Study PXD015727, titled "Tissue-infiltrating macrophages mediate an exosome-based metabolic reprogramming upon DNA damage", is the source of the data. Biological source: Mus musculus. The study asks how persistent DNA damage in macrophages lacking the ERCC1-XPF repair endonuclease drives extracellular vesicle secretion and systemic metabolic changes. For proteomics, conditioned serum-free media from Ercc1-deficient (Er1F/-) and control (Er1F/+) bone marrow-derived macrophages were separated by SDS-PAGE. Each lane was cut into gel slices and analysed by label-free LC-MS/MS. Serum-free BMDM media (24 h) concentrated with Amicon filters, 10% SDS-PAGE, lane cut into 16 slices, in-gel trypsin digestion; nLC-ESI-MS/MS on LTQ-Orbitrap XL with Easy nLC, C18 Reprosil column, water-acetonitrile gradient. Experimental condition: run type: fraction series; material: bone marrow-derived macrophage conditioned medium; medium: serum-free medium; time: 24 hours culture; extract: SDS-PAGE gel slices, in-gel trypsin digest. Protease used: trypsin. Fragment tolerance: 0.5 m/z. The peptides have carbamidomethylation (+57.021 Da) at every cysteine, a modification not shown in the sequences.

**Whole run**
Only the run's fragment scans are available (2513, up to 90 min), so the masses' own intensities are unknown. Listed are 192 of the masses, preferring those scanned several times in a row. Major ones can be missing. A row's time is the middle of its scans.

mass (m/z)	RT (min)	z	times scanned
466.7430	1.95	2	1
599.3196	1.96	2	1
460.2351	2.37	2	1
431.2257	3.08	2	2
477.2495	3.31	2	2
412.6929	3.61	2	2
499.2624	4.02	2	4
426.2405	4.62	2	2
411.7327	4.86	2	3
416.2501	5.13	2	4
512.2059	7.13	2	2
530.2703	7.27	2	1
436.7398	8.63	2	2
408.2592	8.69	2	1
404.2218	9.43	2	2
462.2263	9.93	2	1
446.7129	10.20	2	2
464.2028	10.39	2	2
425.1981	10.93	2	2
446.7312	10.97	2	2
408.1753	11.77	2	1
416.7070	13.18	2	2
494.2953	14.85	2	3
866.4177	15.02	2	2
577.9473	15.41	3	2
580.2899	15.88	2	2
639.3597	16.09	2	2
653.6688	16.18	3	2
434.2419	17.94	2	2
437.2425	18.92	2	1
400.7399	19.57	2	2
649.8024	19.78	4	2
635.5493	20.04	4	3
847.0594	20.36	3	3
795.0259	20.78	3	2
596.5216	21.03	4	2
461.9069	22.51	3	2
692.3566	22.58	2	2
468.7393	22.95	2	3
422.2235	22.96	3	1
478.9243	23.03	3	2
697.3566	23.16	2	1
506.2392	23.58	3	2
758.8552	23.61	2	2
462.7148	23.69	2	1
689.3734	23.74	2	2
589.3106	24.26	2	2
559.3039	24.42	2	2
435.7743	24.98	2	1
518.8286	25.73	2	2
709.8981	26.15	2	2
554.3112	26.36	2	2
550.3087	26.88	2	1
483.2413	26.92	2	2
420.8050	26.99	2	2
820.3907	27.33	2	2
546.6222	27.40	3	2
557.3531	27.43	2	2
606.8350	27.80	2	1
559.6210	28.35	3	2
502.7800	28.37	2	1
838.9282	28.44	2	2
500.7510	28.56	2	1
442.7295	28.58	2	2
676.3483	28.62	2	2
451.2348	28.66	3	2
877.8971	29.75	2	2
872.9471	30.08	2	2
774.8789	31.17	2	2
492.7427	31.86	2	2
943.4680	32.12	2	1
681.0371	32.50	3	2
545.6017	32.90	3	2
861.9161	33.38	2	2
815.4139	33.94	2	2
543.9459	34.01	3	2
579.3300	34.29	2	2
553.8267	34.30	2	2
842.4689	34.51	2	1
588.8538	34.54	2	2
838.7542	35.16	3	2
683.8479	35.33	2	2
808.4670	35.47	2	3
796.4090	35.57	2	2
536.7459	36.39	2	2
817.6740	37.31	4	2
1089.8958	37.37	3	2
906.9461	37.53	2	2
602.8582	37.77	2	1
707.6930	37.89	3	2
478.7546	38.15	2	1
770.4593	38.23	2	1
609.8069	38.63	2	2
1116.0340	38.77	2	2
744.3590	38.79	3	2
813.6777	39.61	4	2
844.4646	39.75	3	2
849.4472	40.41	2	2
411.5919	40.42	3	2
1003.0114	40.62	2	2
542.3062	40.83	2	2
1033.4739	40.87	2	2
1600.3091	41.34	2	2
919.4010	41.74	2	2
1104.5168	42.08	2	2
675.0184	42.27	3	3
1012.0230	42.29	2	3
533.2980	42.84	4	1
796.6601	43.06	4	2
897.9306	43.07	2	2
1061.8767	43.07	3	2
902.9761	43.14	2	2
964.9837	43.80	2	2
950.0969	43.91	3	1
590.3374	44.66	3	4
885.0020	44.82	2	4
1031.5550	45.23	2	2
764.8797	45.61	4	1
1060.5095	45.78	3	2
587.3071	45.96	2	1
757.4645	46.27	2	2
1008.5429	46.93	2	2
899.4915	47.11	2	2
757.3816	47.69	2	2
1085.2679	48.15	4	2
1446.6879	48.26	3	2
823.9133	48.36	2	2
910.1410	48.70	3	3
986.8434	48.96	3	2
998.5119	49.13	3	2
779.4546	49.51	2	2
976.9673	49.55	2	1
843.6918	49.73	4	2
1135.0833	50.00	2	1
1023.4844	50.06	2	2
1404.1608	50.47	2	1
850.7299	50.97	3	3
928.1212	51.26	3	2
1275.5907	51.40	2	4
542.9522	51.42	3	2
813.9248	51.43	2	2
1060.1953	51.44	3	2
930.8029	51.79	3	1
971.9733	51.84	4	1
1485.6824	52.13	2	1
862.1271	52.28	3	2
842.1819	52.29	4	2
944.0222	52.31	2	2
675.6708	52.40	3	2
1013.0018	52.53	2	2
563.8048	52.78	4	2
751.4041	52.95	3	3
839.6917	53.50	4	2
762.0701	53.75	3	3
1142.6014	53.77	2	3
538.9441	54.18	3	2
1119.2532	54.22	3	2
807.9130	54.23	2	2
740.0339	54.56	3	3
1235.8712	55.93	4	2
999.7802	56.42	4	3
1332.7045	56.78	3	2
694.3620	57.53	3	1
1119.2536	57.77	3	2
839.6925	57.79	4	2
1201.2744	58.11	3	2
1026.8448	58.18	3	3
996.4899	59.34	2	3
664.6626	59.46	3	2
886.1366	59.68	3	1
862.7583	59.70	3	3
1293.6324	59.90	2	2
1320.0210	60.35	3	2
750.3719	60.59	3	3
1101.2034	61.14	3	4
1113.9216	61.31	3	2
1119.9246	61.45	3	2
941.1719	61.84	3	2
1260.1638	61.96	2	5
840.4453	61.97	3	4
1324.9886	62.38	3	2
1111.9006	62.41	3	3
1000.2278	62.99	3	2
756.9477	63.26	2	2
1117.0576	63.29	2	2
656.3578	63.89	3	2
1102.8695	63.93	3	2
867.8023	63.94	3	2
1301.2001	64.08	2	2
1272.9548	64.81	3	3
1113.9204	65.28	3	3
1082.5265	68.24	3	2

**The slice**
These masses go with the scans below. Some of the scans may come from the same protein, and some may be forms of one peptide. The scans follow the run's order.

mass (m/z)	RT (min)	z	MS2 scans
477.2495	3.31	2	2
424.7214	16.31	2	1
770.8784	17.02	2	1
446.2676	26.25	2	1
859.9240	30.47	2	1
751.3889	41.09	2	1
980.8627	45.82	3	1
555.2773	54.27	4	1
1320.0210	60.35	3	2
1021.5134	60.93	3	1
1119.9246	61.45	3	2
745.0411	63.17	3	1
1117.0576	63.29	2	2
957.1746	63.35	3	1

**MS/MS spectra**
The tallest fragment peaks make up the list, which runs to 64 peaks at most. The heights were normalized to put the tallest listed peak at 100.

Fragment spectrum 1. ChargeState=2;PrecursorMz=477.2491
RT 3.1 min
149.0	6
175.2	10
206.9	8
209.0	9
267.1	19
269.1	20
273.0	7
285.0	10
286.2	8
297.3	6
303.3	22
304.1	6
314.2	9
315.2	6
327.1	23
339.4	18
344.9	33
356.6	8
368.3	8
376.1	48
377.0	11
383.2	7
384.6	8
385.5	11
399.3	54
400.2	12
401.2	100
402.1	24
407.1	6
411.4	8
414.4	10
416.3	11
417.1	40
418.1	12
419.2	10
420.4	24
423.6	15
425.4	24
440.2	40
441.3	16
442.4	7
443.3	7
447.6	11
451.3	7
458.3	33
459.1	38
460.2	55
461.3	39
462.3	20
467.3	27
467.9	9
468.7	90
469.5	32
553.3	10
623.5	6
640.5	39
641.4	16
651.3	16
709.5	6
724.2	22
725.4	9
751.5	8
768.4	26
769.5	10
Candidate peptides: {"NAQSIHQR": "99%"}
Protein: Neutrophil cytosol factor 1 (Ncf1, Q09014)
Interpreted peaks: 401.2 (b4+) | 468.7 (parent-H2O++) | 440.2 (y3+) | 640.5 (y5+) | 768.4 (y6+) | 402.1 (b4+ isotope) | 420.4 (y7++) | 303.3 (y2+) | 651.3 (b6+) | 641.4 (y5+ isotope) | 441.3 (y3+ isotope) | 769.5 (y6+ isotope) | 553.3 (y4+) | 175.2 (y1+) | 314.2 (b3+) | 384.6 (y6++) | 383.2 (b4-H2O+) | 297.3 (b3-NH3+)

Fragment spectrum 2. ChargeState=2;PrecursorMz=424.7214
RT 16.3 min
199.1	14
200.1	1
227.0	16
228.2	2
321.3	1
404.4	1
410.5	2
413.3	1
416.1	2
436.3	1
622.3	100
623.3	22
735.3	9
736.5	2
Candidate peptides: {"ILGEDSSK": "99%"}
Protein: Serpin B6 (Serpinb6, Q60854)
Interpreted peaks: 622.3 (y6+) | 623.3 (y6+ isotope) | 227.0 (b2+) | 199.1 (a2+) | 735.3 (y7+) | 736.5 (y7+ isotope) | 413.3 (b4+)

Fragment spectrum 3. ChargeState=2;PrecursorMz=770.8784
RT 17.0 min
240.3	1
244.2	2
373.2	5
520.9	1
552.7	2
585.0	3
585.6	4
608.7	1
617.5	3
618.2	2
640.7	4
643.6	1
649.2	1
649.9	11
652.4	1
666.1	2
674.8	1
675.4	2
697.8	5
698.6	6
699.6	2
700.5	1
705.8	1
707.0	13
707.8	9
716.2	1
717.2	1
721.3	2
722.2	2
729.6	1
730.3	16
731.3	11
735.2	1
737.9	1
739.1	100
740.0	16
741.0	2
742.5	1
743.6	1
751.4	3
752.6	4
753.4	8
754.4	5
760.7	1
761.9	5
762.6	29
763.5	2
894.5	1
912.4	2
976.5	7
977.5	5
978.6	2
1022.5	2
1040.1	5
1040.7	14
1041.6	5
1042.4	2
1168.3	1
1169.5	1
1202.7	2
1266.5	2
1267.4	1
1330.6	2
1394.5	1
Candidate peptides: {"NEEKPVQM[Oxidation]M[Oxidation]FKK": "99%"}
Protein: Serpin B6 (Serpinb6, Q60854)
Interpreted peaks: 1040.7 (y8+) | 698.6 (y5-H2O+) | 1041.6 (y8+ isotope) | 761.9 (parent-H2O++) | 373.2 (b3+) | 640.7 (y10-H2O++) | 585.0 (y9++) | 699.6 (y5-H2O+ isotope)

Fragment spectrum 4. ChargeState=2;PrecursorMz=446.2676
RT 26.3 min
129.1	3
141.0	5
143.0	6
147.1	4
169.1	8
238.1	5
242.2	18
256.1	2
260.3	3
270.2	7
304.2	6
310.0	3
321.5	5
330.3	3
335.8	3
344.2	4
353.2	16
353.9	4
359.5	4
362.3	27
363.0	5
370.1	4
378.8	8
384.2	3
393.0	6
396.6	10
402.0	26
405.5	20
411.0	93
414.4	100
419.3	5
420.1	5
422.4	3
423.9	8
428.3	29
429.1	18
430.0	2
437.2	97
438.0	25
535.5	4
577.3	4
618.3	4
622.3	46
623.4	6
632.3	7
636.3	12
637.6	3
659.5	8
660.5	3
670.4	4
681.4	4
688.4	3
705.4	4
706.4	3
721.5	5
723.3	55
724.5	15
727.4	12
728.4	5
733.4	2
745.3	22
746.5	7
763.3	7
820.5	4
Candidate peptides: {"APTAPLPPK": "55%", "PATKSFIK": "10%"}
The evidence is split between these peptides.
Protein: Fibronectin type III domain containing 3C2 (Fnd3c2, A2AP83), if the peptide is right
Interpreted peaks (top candidate): 437.2 (parent-H2O++) | 411.0 (y8++) | 723.3 (y7+) | 622.3 (y6+) | 362.3 (y7++) | 745.3 (b8+) | 242.2 (a3+) | 353.2 (y7-H2O++) | 724.5 (y7+ isotope) | 727.4 (b8-H2O+) | 169.1 (b2+) | 746.5 (b8+ isotope) | 270.2 (b3+) | 623.4 (y6+ isotope) | 141.0 (a2+) | 728.4 (b8-H2O+ isotope) | 420.1 (b5-H2O+) | 147.1 (y1+) | 705.4 (y7-H2O+) | 820.5 (y8+) | 129.1 (y1-H2O+)

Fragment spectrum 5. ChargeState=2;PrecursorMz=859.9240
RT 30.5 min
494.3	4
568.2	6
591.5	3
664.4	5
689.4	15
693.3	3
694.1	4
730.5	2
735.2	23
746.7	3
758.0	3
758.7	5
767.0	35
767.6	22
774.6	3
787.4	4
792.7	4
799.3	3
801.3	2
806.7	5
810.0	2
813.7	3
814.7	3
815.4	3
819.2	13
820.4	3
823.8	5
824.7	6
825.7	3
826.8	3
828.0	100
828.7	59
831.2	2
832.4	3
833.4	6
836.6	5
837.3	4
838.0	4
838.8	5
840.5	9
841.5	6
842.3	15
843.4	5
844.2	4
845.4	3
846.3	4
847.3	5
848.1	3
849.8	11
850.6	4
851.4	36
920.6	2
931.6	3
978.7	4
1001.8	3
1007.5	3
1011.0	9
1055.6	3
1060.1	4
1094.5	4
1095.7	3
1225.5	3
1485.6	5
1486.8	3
Candidate peptides: {"ADFSGM[Oxidation]SSKQGLFLSK": "99%"}
Protein: Serpin B6 (Serpinb6, Q60854)
Interpreted peaks: 851.4 (parent-H2O++) | 767.0 (y14++) | 1485.6 (b14+) | 664.4 (y6+) | 494.3 (y4+) | 1007.5 (y9+) | 1225.5 (b12+) | 1486.8 (b14+ isotope) | 799.3 (b8+) | 1055.6 (b10+) | 920.6 (y8+)

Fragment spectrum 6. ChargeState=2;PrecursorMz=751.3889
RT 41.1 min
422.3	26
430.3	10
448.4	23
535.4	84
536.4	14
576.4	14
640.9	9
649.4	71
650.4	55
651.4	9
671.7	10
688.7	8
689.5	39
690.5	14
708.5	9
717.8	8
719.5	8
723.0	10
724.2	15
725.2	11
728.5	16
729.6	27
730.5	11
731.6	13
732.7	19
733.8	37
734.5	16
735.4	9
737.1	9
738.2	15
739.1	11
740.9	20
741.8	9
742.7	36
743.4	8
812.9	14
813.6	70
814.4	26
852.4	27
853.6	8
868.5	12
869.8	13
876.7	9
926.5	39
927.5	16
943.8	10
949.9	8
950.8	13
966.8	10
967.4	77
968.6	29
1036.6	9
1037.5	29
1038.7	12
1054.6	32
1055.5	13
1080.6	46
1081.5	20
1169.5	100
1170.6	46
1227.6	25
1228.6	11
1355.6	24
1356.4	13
Candidate peptides: {"GFKDQIYDIFQK": "99%"}
Protein: Eukaryotic initiation factor 4A-I (Eif4a1, P60843)
Interpreted peaks: 1169.5 (y9+) | 535.4 (y4+) | 967.4 (b8+) | 649.4 (y10++) | 813.6 (y6+) | 1080.6 (b9+) | 1170.6 (y9+ isotope) | 926.5 (y7+) | 689.5 (b6+) | 742.7 (parent-H2O++) | 1054.6 (y8+) | 1037.5 (y8-NH3+) | 852.4 (b7+) | 814.4 (y6+ isotope) | 422.3 (y3+) | 1227.6 (b10+) | 1355.6 (b11+) | 448.4 (b4+) | 1081.5 (b9+ isotope) | 927.5 (y7+ isotope) | 576.4 (b5+) | 536.4 (y4+ isotope) | 690.5 (b6+ isotope) | 1055.5 (y8+ isotope) | 1356.4 (b11+ isotope) | 1038.7 (y8-NH3+ isotope) | 1228.6 (b10+ isotope) | 723.0 (y11++) | 430.3 (b4-H2O+) | 853.6 (b7+ isotope)

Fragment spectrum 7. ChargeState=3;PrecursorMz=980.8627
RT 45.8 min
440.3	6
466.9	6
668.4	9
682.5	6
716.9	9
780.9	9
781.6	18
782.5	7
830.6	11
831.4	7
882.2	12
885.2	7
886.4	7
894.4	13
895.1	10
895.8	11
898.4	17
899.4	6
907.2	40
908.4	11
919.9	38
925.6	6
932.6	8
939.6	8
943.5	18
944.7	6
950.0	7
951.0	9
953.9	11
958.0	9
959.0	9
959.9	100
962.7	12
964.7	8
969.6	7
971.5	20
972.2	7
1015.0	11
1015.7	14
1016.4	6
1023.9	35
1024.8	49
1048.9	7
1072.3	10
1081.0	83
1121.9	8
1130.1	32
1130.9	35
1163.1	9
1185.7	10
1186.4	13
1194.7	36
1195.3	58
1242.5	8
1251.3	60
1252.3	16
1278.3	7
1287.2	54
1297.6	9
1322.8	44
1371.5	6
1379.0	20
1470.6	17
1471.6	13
Candidate peptides: {"IAIAALEVLEEENLAENADKM[Oxidation]GAILRK": "90%"}
Protein: Ornithine aminotransferase, mitochondrial (Oat, P29758)
Interpreted peaks: 959.9 (y17++) | 1081.0 (y19++) | 1251.3 (y22++) | 919.9 (y25+++) | 1194.7 (y21++) | 1023.9 (y18++ or b10+) | 1130.1 (y20++) | 1379.0 (y25++) | 781.6 (b8+) | 943.5 (y26+++) | 882.2 (y24+++) | 1015.0 (y18-H2O++) | 830.6 (y15++) | 895.1 (y16++) | 1185.7 (y21-H2O++) | 716.9 (y13++) | 932.6 (y8+) | 782.5 (b8+ isotope) | 440.3 (b5+) | 682.5 (b7+) | 466.9 (y8++)

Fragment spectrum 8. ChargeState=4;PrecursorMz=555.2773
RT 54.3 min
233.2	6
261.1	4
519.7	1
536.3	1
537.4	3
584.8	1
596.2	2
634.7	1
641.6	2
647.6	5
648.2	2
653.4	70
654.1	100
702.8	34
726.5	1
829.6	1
Candidate peptides: {"LFGDKTCDLLASFKDSCLK": "99%"}
Protein: Serpin B6 (Serpinb6, Q60854)
Interpreted peaks: 654.1 (b17+++) | 653.4 (y17+++) | 702.8 (y18+++) | 233.2 (a2+) | 261.1 (b2+)

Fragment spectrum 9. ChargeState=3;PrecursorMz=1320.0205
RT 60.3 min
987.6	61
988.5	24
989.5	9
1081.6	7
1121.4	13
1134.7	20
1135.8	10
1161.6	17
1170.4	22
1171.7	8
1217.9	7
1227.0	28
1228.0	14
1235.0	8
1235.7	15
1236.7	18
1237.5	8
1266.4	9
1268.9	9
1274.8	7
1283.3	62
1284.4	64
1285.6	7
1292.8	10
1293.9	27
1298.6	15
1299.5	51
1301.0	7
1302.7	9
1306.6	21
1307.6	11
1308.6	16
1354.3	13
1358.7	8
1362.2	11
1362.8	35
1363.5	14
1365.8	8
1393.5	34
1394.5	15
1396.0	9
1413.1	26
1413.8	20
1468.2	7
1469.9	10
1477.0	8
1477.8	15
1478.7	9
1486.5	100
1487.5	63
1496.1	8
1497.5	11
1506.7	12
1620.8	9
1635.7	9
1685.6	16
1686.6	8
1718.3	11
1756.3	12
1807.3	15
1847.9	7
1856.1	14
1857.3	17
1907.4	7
Candidate peptides: {"GFKDQIYDIFQKLNSNTQVVLLSATM[Oxidation]PSDVLEVTK": "90%"}
Protein: Eukaryotic initiation factor 4A-I (Eif4a1, P60843)
Interpreted peaks: 1486.5 (b26++) | 1283.3 (b22++) | 987.6 (y9+) | 1393.5 (y13+) | 1227.0 (b21++) | 1413.1 (b25++) | 988.5 (y9+ isotope) | 1170.4 (b20++) | 1306.6 (y12+) | 1134.7 (y10+) | 1685.6 (b30++) | 1394.5 (y13+ isotope) | 1235.7 (y11+) | 1856.1 (b33++) | 1756.3 (y31++) | 1506.7 (y14+) | 1362.2 (b24++) | 1307.6 (y12+ isotope) | 1135.8 (y10+ isotope) | 1635.7 (y29++ or b29++) | 1301.0 (y34+++)

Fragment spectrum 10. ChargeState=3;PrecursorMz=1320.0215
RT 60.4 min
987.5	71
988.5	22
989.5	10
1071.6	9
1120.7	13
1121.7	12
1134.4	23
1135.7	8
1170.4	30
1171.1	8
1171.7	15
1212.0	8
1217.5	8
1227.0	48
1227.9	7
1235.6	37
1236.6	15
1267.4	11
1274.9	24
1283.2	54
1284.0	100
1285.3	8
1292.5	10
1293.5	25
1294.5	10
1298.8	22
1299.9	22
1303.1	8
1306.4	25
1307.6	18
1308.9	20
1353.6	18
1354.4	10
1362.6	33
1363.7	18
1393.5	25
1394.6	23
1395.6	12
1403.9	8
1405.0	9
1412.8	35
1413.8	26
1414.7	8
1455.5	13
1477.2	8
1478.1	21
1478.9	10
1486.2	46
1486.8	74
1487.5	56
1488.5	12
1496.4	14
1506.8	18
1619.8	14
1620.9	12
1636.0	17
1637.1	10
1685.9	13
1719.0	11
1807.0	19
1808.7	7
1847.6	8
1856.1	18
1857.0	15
Same precursor as scan 9 and at about the same time. The peaks in common include scan 9's b26++, b33++, y9+, y10+, y11+, y12+, y13+ and y14+.
Candidate peptides: {"GFKDQIYDIFQKLNSNTQVVLLSATM[Oxidation]PSDVLEVTK": "90%"}
Protein: Eukaryotic initiation factor 4A-I (Eif4a1, P60843)
Interpreted peaks: 987.5 (y9+) | 1283.2 (b22++) | 1227.0 (b21++) | 1486.2 (b26++) | 1235.6 (y11+) | 1412.8 (b25++) | 1362.6 (b24++) | 1170.4 (b20++) | 1306.4 (y12+) | 1393.5 (y13+) | 1134.4 (y10+) | 1394.6 (y13+ isotope) | 988.5 (y9+ isotope) | 1856.1 (b33++) | 1307.6 (y12+ isotope) | 1506.8 (y14+) | 1636.0 (b29++) | 1236.6 (y11+ isotope) | 1619.8 (y15+) | 1496.4 (y27++) | 1120.7 (b19++) | 1620.9 (y15+ isotope) | 1477.2 (b26-H2O++) | 1171.1 (y31+++)

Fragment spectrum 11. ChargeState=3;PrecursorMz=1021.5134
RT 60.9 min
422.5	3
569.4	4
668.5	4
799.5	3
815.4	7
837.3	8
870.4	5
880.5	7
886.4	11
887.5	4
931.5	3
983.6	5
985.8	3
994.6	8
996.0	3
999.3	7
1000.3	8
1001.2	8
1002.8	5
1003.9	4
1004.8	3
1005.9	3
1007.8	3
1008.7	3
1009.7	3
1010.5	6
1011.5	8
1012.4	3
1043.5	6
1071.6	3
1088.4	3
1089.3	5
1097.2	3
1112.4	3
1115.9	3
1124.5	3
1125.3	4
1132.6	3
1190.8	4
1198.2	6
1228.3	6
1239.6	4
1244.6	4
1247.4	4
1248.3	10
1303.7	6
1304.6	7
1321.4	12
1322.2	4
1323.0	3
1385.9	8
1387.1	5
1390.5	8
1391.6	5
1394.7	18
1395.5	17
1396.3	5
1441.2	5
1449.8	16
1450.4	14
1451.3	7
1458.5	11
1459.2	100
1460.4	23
Candidate peptides: {"ILGEDSSKNVFLSPM[Oxidation]SISSALAMVFM[Oxidation]GAK": "85%", "ILGEDSSKNVFLSPMSISSALAM[Oxidation]VFM[Oxidation]GAK": "15%"}
The peaks do not settle the modification site.
Protein: Serpin B6 (Serpinb6, Q60854)
Interpreted peaks (top candidate): 1459.2 (b28++) | 1394.7 (b26++) | 1449.8 (b28-H2O++) | 1450.4 (b28-NH3++) | 1321.4 (b25++) | 837.3 (y16++) | 1390.5 (b13+) | 1043.5 (b10+) | 1228.3 (y12+) | 1010.5 (y19++) | 1303.7 (b12+) | 1391.6 (b13+ isotope) | 870.4 (y8+) | 1132.6 (b22++)

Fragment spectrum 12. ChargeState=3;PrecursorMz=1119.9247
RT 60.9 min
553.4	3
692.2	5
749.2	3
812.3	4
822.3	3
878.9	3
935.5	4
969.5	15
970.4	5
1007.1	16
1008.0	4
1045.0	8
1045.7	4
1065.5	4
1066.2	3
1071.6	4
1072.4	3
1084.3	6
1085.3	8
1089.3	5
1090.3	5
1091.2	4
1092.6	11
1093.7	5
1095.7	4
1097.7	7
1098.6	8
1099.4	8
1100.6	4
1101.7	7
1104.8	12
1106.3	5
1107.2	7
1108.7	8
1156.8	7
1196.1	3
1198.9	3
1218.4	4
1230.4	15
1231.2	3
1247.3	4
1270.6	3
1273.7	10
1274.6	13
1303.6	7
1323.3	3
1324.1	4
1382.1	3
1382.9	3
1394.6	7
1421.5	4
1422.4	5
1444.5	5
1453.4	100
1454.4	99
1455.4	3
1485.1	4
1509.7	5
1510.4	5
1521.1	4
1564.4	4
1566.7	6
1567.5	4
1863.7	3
Candidate peptides: {"ILLLPYVSSELNM[Oxidation]IIM[Oxidation]LPDEHVELSTVEK": "90%"}
Protein: Serpin B6 (Serpinb6, Q60854)
Interpreted peaks: 1453.4 (y25++) | 1007.1 (y26+++) | 969.5 (y25+++ or b9-NH3+) | 1230.4 (y21++) | 1273.7 (y22++) | 1098.6 (b10-NH3+) | 1097.7 (b10-H2O+) | 1509.7 (y26++) | 1065.5 (y18++) | 1382.9 (y12+) | 1323.3 (y23++)

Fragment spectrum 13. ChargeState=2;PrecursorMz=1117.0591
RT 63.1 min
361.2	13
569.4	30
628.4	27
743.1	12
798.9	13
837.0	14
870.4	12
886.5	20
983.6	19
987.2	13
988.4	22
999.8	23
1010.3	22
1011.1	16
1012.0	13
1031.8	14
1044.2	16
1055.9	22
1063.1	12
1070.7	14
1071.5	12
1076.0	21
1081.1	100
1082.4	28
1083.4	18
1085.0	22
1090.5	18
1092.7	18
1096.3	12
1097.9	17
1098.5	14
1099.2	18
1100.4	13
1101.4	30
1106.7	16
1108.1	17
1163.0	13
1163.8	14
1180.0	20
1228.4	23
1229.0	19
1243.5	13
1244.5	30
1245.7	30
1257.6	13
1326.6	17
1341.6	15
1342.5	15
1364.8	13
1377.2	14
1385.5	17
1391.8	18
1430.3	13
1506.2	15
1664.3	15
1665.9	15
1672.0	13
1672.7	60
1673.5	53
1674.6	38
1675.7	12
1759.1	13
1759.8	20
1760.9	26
Candidate peptides: {"NVFLSPM[Oxidation]SISSALAMVFM[Oxidation]GAK": "80%", "NVFLSPM[Oxidation]SISSALAM[Oxidation]VFMGAK": "20%"}
The peaks do not settle the modification site.
Protein: Serpin B6 (Serpinb6, Q60854)
Interpreted peaks (top candidate): 1672.7 (y16+) | 1673.5 (y16+ isotope) | 569.4 (y5+) | 1760.9 (y17+ isotope) | 988.4 (b9-NH3+) | 1759.8 (y17+) | 983.6 (y9+) | 1092.7 (b10+) | 1108.1 (parent-H2O++) | 1341.6 (y13+) | 1342.5 (y13+ isotope) | 837.0 (y16++) | 361.2 (b3+) | 870.4 (y8+)

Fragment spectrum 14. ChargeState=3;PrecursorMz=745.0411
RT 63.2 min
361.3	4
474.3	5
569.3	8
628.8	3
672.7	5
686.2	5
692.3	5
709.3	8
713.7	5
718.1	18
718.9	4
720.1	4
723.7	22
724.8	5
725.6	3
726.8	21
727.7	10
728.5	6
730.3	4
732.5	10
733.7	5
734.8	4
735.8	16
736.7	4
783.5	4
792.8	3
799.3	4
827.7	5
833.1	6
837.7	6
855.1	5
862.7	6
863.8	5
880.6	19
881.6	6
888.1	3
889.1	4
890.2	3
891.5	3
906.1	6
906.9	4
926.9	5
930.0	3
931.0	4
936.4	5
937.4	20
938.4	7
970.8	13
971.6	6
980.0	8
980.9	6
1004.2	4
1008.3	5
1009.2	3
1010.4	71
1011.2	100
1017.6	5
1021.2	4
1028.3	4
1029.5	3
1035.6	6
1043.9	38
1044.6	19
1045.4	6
Relative to scan 11, the neutral mass is about 829.42 Da lighter. Shared peaks include scan 11's y19++. Moved by the same mass, divided by the ion's charge: scan 11's b12+ to 474.3 (b4+ here), b22++ to 718.1 (b14++ here).
Candidate peptides: {"NVFLSPM[Oxidation]SISSALAMVFM[Oxidation]GAK": "80%", "NVFLSPMSISSALAM[Oxidation]VFM[Oxidation]GAK": "5%"}
The peaks do not settle the modification site.
Protein: Serpin B6 (Serpinb6, Q60854)
Interpreted peaks (top candidate): 1010.4 (y19++) | 1043.9 (b20++) | 937.4 (y18++) | 880.6 (y17++) | 718.1 (b14++) | 970.8 (b18-H2O++) | 569.3 (y5+) | 709.3 (b14-H2O++ or b14-NH3++) | 474.3 (b4+) | 361.3 (b3+) | 799.3 (y7+)

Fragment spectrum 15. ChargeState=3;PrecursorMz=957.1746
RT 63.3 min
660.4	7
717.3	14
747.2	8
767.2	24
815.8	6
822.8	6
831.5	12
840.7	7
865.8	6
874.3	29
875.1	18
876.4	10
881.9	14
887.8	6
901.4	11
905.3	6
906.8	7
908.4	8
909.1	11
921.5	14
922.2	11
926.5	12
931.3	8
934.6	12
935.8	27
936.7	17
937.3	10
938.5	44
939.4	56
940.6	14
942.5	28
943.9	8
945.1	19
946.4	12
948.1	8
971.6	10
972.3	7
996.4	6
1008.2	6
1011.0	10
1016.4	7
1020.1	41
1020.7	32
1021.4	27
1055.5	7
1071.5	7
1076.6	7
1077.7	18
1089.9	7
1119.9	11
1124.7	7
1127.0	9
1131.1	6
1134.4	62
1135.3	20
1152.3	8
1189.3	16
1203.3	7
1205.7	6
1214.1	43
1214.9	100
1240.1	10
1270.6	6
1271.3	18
Candidate peptides: {"LDTLCDLYETLTITQAVIFINTRR": "70%", "LDTLCDLYETLTITQAVIFLNTRR": "20%"}
The I/L forms fit the peaks equally well.
Protein: Eukaryotic initiation factor 4A-I (Eif4a1, P60843) (or a close relative)
Interpreted peaks (top candidate): 1134.4 (y19++) | 938.5 (y16++) | 1214.1 (y20++) | 1020.1 (y17++) | 874.3 (y15++) | 767.2 (y13++) | 881.9 (b15-H2O++) | 831.5 (b7+) | 926.5 (b16++) | 1076.6 (y18++)

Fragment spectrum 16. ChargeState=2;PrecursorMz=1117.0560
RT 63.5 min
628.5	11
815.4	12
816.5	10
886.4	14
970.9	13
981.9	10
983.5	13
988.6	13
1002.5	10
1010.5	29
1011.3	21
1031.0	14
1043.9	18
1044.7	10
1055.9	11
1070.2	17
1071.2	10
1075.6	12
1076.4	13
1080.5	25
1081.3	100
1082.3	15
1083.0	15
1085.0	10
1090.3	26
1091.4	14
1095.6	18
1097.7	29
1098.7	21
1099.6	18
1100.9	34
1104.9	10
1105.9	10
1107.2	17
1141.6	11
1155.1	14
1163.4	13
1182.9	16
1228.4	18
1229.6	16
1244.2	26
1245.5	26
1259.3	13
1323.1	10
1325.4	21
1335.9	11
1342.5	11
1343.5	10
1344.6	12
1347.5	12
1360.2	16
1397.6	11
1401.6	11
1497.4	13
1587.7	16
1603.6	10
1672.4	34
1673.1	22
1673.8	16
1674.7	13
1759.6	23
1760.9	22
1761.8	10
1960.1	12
Candidate peptides: {"NVFLSPMSISSALAM[Oxidation]VFM[Oxidation]GAK": "65%", "NVFLSPM[Oxidation]SISSALAM[Oxidation]VFMGAK": "20%", "NVFLSPM[Oxidation]SISSALAMVFM[Oxidation]GAK": "5%"}
The peaks do not settle the modification site.
Protein: Serpin B6 (Serpinb6, Q60854)
Interpreted peaks (top candidate): 1672.4 (y16+) | 1010.5 (y19++) | 1244.2 (y12+) | 1759.6 (y17+) | 1070.2 (y10+) | 1163.4 (b11+) | 1076.4 (b10+) | 1347.5 (b13+) | 1071.2 (y10+ isotope)

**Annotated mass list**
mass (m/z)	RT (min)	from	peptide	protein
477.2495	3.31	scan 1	NAQSIHQR	Ncf1
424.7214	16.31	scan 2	ILGEDSSK	Serpinb6
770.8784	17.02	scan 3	NEEKPVQM[Oxidation]M[Oxidation]FKK	Serpinb6
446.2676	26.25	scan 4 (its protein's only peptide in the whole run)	APTAPLPPK (uncertain)	Fnd3c2, if the peptide is right (rests on one peptide)
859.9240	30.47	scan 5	ADFSGM[Oxidation]SSKQGLFLSK	Serpinb6
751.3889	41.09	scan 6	GFKDQIYDIFQK	Eif4a1
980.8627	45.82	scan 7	IAIAALEVLEEENLAENADKM[Oxidation]GAILRK	Oat
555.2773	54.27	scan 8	LFGDKTCDLLASFKDSCLK	Serpinb6
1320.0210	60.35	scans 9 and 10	GFKDQIYDIFQKLNSNTQVVLLSATM[Oxidation]PSDVLEVTK	Eif4a1
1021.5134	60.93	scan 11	ILGEDSSKNVFLSPM[Oxidation]SISSALAMVFM[Oxidation]GAK (site uncertain)	Serpinb6
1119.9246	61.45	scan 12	ILLLPYVSSELNM[Oxidation]IIM[Oxidation]LPDEHVELSTVEK	Serpinb6
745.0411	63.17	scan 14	NVFLSPM[Oxidation]SISSALAMVFM[Oxidation]GAK (site uncertain)	Serpinb6
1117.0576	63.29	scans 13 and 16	NVFLSPM[Oxidation]SISSALAMVFM[Oxidation]GAK (site uncertain)	Serpinb6
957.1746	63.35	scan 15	LDTLCDLYETLTITQAVIFINTRR (I or L uncertain)	Eif4a1 (or a close relative)

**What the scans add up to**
- Scans 2, 3, 5, 8, 11, 12, 13, 14 and 16: 7 peptides of Serpin B6 (Serpinb6, Q60854). These scans cover residues 18-46, 96-114, 194-205, 220-248 and 301-316 of its 378 residues.
- Scans 6, 9, 10 and 15: 3 peptides of Eukaryotic initiation factor 4A-I (Eif4a1, P60843). These scans cover residues 191-225 and 260-283 of its 406 residues. 1 of the peptides could also come from a close relative.